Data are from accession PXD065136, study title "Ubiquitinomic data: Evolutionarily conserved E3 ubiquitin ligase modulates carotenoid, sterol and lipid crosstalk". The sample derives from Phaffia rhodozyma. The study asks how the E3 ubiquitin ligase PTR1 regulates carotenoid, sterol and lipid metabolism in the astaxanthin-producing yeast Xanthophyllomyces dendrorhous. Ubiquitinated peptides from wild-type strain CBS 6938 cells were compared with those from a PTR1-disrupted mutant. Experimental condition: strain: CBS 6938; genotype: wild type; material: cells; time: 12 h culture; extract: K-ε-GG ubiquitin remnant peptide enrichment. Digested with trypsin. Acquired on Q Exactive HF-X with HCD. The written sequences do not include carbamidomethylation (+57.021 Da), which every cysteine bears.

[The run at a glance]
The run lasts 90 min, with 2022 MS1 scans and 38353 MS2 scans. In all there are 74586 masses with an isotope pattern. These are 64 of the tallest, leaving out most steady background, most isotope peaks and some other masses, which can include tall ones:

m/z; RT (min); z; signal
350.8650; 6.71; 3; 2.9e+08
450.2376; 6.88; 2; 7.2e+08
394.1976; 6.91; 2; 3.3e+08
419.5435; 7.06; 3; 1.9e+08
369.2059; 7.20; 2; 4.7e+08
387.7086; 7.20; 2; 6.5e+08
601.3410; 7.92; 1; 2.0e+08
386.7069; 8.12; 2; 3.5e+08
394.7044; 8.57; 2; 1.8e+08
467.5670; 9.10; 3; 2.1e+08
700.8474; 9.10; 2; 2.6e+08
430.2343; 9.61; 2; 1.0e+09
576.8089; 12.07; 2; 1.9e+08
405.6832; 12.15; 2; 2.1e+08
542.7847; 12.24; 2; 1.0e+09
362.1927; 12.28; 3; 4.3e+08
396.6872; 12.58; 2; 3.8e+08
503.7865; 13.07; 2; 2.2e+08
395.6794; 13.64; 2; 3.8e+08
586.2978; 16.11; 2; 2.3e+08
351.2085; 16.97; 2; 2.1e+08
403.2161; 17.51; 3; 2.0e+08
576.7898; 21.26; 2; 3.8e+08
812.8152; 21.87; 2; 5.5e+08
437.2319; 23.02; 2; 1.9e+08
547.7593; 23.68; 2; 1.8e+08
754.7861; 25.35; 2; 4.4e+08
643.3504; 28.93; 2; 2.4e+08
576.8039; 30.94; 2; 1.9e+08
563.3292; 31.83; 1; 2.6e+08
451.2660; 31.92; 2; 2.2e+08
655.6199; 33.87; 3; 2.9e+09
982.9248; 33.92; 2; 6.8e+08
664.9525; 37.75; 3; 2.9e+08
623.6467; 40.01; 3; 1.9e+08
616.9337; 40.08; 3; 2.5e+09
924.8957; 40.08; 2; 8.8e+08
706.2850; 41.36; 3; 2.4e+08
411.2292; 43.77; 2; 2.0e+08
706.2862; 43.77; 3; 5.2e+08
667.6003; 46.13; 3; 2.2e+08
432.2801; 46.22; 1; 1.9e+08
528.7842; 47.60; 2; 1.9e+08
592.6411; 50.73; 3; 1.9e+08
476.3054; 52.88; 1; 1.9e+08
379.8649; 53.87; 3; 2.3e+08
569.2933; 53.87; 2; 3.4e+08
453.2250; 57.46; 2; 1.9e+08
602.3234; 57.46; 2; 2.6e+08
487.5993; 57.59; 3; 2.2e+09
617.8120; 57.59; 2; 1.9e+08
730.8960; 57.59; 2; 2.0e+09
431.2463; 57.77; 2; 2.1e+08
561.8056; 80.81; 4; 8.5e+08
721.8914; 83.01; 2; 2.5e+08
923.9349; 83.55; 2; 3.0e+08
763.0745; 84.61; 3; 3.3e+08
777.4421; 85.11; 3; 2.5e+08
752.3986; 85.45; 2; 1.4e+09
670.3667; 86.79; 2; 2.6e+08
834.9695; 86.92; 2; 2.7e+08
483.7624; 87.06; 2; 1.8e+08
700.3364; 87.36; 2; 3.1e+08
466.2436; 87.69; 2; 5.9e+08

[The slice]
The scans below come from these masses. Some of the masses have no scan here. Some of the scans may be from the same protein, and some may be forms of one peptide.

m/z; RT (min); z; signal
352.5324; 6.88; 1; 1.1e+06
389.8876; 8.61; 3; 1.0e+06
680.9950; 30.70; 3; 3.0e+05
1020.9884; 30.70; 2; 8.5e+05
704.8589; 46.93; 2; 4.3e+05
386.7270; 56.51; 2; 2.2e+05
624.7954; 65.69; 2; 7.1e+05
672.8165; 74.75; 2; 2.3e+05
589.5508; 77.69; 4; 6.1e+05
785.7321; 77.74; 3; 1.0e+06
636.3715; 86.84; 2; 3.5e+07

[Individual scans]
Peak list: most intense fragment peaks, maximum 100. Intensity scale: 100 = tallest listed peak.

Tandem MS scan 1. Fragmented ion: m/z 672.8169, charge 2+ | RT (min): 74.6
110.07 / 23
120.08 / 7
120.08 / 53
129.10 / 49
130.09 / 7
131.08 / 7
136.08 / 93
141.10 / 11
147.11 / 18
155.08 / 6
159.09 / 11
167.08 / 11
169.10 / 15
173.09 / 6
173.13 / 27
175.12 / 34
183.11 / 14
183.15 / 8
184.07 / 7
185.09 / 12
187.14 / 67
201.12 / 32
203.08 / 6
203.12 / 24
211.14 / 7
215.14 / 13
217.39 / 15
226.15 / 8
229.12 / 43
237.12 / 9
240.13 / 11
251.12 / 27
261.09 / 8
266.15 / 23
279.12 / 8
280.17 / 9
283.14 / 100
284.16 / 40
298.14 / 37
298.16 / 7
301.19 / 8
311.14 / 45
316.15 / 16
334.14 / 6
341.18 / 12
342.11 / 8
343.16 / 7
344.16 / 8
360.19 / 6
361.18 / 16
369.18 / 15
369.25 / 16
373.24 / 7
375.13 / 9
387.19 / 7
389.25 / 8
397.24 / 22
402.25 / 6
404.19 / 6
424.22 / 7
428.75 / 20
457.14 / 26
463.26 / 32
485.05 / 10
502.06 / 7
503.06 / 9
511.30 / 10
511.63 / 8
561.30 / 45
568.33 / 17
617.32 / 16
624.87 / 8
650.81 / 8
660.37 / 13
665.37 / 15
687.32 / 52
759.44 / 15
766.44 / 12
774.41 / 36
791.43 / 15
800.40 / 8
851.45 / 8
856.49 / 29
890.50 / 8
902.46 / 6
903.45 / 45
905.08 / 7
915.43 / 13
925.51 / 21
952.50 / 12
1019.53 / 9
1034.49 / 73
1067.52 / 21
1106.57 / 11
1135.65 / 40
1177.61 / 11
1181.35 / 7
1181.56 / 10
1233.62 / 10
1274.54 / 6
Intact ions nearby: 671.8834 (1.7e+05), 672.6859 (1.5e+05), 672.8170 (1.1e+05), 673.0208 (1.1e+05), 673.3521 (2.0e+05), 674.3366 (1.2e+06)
Candidates: {"YFMENVSIGER": "99%"}
Fragment assignments: 175.12 = y1; 361.18 = y3; 561.30 = y5; 660.37 = y6; 774.41 = y7; 903.45 = y8; 1034.49 = y9; 1181.56 = y10; 311.14 = b2; 283.14 = a2; 343.16 = internal-ENV; 375.13 = internal-MEN; 387.19 = internal-SIGE; 120.08 = imm. F; 136.08 = imm. Y

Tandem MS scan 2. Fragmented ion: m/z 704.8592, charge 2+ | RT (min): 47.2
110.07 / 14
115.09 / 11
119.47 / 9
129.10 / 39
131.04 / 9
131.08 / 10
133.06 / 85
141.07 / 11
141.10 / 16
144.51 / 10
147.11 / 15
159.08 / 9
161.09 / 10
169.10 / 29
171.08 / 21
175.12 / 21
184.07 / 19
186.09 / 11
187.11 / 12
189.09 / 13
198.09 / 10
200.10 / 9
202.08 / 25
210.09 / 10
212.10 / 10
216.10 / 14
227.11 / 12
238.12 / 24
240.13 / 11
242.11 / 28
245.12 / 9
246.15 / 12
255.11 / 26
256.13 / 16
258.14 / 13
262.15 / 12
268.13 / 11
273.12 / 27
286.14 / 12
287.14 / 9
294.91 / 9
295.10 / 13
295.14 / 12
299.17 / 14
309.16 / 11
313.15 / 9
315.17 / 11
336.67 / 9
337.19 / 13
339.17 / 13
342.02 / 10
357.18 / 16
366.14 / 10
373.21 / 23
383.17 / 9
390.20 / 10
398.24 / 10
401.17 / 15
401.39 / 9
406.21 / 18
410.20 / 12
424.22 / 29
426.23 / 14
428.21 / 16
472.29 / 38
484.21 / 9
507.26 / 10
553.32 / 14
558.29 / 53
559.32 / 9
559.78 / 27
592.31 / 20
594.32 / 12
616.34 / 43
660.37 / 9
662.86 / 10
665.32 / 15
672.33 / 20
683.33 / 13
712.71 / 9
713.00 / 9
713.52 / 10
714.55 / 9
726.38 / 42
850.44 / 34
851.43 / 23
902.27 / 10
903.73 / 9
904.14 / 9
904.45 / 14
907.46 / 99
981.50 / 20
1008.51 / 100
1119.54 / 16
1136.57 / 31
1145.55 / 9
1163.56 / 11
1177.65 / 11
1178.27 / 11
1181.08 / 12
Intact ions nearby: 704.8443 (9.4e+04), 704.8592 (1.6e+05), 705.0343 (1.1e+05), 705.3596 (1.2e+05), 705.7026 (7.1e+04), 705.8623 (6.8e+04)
Candidates: {"TSAPAPSAPAPASGLN": "99%"}
Fragment assignments: 133.06 = y1; 246.15 = y2; 390.20 = y4; 558.29 = y6; 726.38 = y8; 981.50 = y11; 189.09 = b2; 357.18 = b4; 428.21 = b5; 683.33 = b8; 851.43 = b10; 1163.56 = b14; 286.14 = y3-NH3; 171.08 = b2-H2O; 242.11 = b3-H2O; 339.17 = b4-H2O; 410.20 = b5-H2O; 507.26 = b6-H2O; 665.32 = b8-H2O; 1145.55 = b14-H2O; 161.09 = a2; 198.09 = internal-ASG-H2O; 216.10 = internal-ASG; 238.12 = internal-SAP-H2O; 240.13 = internal-APA; 256.13 = internal-SAP; 258.14 = internal-SGL; 313.15 = internal-PASG; 337.19 = internal-APAP; 424.22 = internal-PAPSA; 426.23 = internal-PASGL

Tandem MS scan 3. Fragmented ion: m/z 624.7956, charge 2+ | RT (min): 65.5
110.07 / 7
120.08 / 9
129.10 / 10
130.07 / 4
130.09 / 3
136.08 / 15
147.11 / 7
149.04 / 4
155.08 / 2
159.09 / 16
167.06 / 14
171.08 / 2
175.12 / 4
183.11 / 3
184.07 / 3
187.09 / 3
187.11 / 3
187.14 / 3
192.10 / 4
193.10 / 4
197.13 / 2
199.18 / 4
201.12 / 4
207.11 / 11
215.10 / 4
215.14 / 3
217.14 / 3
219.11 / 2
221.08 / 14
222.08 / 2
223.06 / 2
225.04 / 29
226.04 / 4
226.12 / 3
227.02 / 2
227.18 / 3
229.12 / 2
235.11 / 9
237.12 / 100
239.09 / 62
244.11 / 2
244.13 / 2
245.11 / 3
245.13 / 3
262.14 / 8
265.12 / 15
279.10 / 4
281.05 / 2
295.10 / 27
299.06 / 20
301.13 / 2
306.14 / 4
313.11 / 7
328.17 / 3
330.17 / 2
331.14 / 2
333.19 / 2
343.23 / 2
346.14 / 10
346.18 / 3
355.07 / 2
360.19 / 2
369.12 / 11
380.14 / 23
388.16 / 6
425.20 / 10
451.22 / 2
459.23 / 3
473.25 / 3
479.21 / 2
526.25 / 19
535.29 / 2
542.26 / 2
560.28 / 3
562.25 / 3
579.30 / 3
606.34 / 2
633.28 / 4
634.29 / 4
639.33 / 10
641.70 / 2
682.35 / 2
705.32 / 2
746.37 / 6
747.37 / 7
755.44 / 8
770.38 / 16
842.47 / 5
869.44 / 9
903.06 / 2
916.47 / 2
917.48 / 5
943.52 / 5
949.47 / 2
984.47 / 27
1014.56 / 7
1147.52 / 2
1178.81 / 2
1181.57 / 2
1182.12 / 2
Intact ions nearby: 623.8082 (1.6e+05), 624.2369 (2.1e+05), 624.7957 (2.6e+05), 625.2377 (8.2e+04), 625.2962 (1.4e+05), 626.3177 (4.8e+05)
Candidates: {"TYDVMITYDK": "99%"}
Fragment assignments: 147.11 = y1; 262.14 = y2; 425.20 = y3; 526.25 = y4; 639.33 = y5; 770.38 = y6; 869.44 = y7; 984.47 = y8; 1147.52 = y9; 265.12 = b2; 380.14 = b3; 479.21 = b4; 129.10 = y1-H2O; 130.09 = y1-NH3; 244.13 = y2-H2O; 245.11 = y2-NH3; 705.32 = b6-H2O; 237.12 = a2; 451.22 = a4; 328.17 = internal-MIT-H2O; 346.14 = internal-DVM; 346.18 = internal-MIT; 459.23 = internal-DVMI; 136.08 = imm. Y
Probable second peptide in the scan: SGWGIIAGDQDK [z=2] - 331.14 = b3; 388.16 = b4; 562.25 = y5; 633.28 = y6; 746.37 = y7; 916.47 = y9

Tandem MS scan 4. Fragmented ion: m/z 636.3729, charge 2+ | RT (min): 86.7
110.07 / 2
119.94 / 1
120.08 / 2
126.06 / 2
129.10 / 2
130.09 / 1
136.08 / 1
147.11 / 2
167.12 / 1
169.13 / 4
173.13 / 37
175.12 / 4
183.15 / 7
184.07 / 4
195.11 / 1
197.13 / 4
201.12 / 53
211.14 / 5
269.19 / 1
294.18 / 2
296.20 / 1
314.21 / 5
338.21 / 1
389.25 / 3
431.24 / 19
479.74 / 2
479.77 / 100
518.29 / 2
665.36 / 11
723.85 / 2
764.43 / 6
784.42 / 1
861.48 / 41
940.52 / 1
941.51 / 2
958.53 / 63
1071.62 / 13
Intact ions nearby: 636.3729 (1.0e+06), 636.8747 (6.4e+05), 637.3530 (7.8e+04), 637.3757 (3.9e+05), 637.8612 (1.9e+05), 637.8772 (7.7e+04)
Candidates: {"TVLPPVFETLR": "99%"}
Fragment assignments: 175.12 = y1; 389.25 = y3; 518.29 = y4; 665.36 = y5; 764.43 = y6; 861.48 = y7; 431.24 = y7++; 958.53 = y8; 479.77 = y8++; 1071.62 = y9; 201.12 = b2; 314.21 = b3; 940.52 = y8-H2O; 941.51 = y8-NH3; 296.20 = b3-H2O; 173.13 = a2; 167.12 = internal-PP-CO; 169.13 = internal-PV-CO; 183.15 = internal-LP-CO; 195.11 = internal-PP; 197.13 = internal-PV; 211.14 = internal-LP; 294.18 = internal-PPV; 120.08 = imm. F

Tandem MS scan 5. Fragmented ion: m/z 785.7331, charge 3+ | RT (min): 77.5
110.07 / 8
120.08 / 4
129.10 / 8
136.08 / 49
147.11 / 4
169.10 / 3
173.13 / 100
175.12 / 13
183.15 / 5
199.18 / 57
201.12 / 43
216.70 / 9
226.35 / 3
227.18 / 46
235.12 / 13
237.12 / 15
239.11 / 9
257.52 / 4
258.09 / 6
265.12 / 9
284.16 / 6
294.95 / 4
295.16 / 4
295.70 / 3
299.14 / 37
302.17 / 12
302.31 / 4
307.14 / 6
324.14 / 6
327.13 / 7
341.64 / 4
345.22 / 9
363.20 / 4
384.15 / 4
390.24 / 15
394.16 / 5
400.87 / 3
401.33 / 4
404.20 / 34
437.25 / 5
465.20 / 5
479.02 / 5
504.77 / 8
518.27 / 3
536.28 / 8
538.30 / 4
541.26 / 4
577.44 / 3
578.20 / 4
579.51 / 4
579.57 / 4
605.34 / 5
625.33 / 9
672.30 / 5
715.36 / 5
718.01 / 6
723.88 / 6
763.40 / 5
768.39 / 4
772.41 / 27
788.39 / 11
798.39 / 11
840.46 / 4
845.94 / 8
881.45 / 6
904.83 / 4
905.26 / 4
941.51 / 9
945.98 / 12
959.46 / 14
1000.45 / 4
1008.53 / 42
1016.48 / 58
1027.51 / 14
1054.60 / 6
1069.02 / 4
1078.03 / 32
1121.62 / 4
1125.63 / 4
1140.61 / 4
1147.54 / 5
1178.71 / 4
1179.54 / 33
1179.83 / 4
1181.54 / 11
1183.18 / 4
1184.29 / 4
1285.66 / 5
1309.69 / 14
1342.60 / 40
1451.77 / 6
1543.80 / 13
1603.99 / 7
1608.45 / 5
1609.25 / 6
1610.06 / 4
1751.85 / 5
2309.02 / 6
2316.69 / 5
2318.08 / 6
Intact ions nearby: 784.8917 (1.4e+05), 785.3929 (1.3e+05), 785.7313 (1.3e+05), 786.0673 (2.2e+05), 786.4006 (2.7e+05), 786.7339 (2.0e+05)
Candidates: {"TVTYEAFPHSTLPLASVHPCK": "99%"}
Fragment assignments: 147.11 = y1; 307.14 = y2; 404.20 = y3; 541.26 = y4; 798.39 = y7; 1008.53 = y9; 504.77 = y9++; 1121.62 = y10; 1309.69 = y12; 723.88 = y13++; 1543.80 = y14; 772.41 = y14++; 845.94 = y15++; 881.45 = y16++; 945.98 = y17++; 1027.51 = y18++; 1078.03 = y19++; 201.12 = b2; 302.17 = b3; 129.10 = y1-H2O; 715.36 = y13-NH3++; 763.40 = y14-H2O++; 1069.02 = y19-H2O++; 284.16 = b3-H2O; 173.13 = a2; 235.12 = internal-PH; 237.12 = internal-TY-CO; 258.09 = internal-PC; 265.12 = internal-TY; 394.16 = internal-TYE; 465.20 = internal-TYEA; 536.28 = internal-PHSTL; 605.34 = internal-PLASVH; 110.07 = imm. H; 120.08 = imm. F; 136.08 = imm. Y
Probable second peptide in the scan: LIYYGGNYSTYVR [z=2] - 175.12 = y1; 227.18 = b2; 390.24 = b3; 437.25 = y3; 538.30 = y4; 625.33 = y5; 788.39 = y6; 959.46 = y8; 1016.48 = y9; 1179.54 = y10; 1342.60 = y11

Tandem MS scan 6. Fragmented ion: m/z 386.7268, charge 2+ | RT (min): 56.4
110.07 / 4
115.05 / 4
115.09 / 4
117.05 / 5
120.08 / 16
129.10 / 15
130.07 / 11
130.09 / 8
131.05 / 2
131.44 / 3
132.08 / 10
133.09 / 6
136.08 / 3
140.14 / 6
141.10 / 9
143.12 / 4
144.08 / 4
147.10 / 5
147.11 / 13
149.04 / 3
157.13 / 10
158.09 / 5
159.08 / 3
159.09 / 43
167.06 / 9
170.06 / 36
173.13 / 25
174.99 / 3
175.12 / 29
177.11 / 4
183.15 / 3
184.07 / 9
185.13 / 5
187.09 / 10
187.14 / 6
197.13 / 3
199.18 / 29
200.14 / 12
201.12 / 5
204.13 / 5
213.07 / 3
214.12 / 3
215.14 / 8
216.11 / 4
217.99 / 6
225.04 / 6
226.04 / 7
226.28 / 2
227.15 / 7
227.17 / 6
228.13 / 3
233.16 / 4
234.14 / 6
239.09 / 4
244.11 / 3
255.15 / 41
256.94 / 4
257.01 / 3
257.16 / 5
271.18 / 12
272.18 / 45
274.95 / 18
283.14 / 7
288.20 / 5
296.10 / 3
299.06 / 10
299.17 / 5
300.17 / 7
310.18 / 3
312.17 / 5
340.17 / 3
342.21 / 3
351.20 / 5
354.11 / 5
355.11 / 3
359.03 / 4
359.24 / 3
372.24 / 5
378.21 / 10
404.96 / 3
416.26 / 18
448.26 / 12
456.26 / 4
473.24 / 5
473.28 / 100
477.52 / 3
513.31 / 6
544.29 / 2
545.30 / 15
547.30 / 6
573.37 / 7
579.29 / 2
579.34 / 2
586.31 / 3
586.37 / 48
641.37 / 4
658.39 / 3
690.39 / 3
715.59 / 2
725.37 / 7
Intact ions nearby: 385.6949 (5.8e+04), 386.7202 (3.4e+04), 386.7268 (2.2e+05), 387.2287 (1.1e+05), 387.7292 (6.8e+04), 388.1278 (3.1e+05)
Candidates: {"WLGGAIR": "99%"}
Fragment assignments: 175.12 = y1; 288.20 = y2; 359.24 = y3; 416.26 = y4; 473.28 = y5; 586.37 = y6; 300.17 = b2; 158.09 = y1-NH3; 271.18 = y2-NH3; 342.21 = y3-NH3; 456.26 = y5-NH3; 272.18 = a2; 378.21 = precursor-NH3++; 228.13 = internal-LGG; 299.17 = internal-LGGA; 159.09 = imm. W

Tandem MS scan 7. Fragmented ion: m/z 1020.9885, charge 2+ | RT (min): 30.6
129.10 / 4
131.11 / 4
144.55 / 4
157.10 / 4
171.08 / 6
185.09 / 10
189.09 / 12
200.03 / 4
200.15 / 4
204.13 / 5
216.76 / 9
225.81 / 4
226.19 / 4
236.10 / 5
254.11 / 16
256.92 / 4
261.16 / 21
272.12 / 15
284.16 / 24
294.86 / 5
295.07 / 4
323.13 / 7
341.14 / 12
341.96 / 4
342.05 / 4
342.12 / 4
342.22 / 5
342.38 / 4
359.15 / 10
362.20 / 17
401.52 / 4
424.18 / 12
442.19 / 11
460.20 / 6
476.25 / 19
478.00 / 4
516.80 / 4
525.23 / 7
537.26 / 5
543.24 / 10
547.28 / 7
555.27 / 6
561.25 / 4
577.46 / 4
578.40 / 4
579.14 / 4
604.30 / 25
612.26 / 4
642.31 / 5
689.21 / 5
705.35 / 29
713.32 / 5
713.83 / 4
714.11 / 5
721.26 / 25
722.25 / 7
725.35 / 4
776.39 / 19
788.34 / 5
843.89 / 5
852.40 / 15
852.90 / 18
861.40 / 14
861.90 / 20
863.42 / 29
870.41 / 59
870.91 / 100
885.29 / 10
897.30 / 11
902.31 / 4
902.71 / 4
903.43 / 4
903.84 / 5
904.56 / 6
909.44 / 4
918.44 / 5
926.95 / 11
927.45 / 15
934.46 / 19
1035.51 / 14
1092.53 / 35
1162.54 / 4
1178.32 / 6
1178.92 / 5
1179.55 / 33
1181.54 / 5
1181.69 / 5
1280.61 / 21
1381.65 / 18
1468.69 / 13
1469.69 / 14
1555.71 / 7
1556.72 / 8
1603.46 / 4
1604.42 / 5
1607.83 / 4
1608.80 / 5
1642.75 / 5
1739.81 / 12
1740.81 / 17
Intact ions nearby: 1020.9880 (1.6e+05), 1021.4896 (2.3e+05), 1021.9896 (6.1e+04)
Candidates: {"TSLPSSSTTSGTASATGANTGGK": "99%"}
Fragment assignments: 204.13 = y2; 261.16 = y3; 362.20 = y4; 476.25 = y5; 547.28 = y6; 604.30 = y7; 705.35 = y8; 776.39 = y9; 863.42 = y10; 934.46 = y11; 1035.51 = y12; 1092.53 = y13; 1179.55 = y14; 1280.61 = y15; 1381.65 = y16; 1468.69 = y17; 1555.71 = y18; 1642.75 = y19; 1739.81 = y20; 870.41 = y20++; 926.95 = y21++; 189.09 = b2; 129.10 = y1-H2O; 1162.54 = y14-NH3; 861.40 = y20-H2O++; 861.90 = y20-NH3++; 918.44 = y21-NH3++; 171.08 = b2-H2O; 284.16 = b3-H2O; 555.27 = b6-H2O; 642.31 = b7-H2O; 157.10 = internal-PS-CO; 185.09 = internal-PS; 254.11 = internal-PSS-H2O; 272.12 = internal-PSS; 359.15 = internal-PSSS; 460.20 = internal-PSSST; 561.25 = internal-PSSSTT; 870.91 = y20++ iso1; 927.45 = y21++ iso1; 1469.69 = y17 iso1; 1556.72 = y18 iso1; 1740.81 = y20 iso1

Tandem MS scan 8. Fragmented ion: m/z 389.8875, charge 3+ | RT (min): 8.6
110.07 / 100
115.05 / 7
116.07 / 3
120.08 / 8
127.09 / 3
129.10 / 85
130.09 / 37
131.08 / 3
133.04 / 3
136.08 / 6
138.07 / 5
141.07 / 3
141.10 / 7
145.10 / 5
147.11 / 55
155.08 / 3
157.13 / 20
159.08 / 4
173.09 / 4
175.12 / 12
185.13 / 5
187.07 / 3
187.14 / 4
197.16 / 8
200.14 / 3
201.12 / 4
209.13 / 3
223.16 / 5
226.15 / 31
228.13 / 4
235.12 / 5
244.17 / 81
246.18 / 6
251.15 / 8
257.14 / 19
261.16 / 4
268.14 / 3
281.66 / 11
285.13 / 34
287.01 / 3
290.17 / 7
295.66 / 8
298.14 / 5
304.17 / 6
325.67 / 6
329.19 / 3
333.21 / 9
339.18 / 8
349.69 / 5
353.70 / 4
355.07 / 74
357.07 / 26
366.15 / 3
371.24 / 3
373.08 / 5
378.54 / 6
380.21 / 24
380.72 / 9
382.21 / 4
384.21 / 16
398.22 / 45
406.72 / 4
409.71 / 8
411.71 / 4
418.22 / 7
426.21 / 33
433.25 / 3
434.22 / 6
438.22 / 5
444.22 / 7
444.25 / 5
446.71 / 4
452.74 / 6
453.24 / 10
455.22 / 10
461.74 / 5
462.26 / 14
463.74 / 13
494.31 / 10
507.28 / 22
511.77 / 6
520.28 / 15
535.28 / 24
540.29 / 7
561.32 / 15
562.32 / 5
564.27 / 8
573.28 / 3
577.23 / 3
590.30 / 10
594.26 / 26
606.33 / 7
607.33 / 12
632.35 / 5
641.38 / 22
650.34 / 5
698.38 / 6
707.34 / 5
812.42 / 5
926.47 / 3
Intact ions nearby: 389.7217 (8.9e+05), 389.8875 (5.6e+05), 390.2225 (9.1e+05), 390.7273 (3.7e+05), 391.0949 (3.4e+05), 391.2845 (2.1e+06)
Candidates: {"KINNHVESVK": "99%"}
Fragment assignments: 147.11 = y1; 246.18 = y2; 333.21 = y3; 462.26 = y4; 561.32 = y5; 698.38 = y6; 349.69 = y6++; 812.42 = y7; 406.72 = y7++; 926.47 = y8; 463.74 = y8++; 520.28 = y9++; 607.33 = b5; 304.17 = b5++; 353.70 = b6++; 418.22 = b7++; 461.74 = b8++; 129.10 = y1-H2O; 130.09 = y1-NH3; 444.25 = y4-H2O; 455.22 = y8-NH3++; 511.77 = y9-NH3++; 453.24 = b4-NH3; 590.30 = b5-NH3; 295.66 = b5-NH3++; 409.71 = b7-NH3++; 452.74 = b8-H2O++; 384.21 = precursor-NH3+++; 366.15 = internal-NNH; 110.07 = imm. H

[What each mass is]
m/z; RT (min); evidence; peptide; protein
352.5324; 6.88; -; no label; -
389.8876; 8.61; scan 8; KINNHVESVK; Translocase of outer mitochondrial membrane complex, subunit TOM20 (A0A0F7SGB6)
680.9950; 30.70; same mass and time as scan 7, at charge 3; TSLPSSSTTSGTASATGANTGGK; Autophagy-related protein 3 (A0A0F7SX89)
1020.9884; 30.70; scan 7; TSLPSSSTTSGTASATGANTGGK; Autophagy-related protein 3 (A0A0F7SX89)
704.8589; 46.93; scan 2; TSAPAPSAPAPASGLN; Translocase of outer mitochondrial membrane complex, subunit TOM20 (A0A0F7SGB6)
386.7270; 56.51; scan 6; WLGGAIR; Autophagy-related protein 3 (A0A0F7SX89)
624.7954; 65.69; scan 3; TYDVMITYDK; Autophagy-related protein 3 (A0A0F7SX89)
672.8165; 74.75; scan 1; YFMENVSIGER; Translocase of outer mitochondrial membrane complex, subunit TOM20 (A0A0F7SGB6)
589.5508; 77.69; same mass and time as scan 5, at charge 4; TVTYEAFPHSTLPLASVHPCK; Autophagy-related protein 3 (A0A0F7SX89)
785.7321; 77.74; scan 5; TVTYEAFPHSTLPLASVHPCK; Autophagy-related protein 3 (A0A0F7SX89)
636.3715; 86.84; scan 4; TVLPPVFETLR; Translocase of outer mitochondrial membrane complex, subunit TOM20 (A0A0F7SGB6)

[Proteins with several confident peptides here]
- Scans 1, 2, 4 and 8: 4 peptides of Translocase of outer mitochondrial membrane complex, subunit TOM20 (A0A0F7SGB6, Phaffia rhodozyma). These scans cover residues 47-56, 89-99, 166-176 and 217-232 of its 333 residues.
- Scans 3, 5, 6 and 7: 4 peptides of Autophagy-related protein 3 (A0A0F7SX89, Phaffia rhodozyma). These scans cover residues 240-249, 285-305, 333-355 and 364-370 of its 428 residues.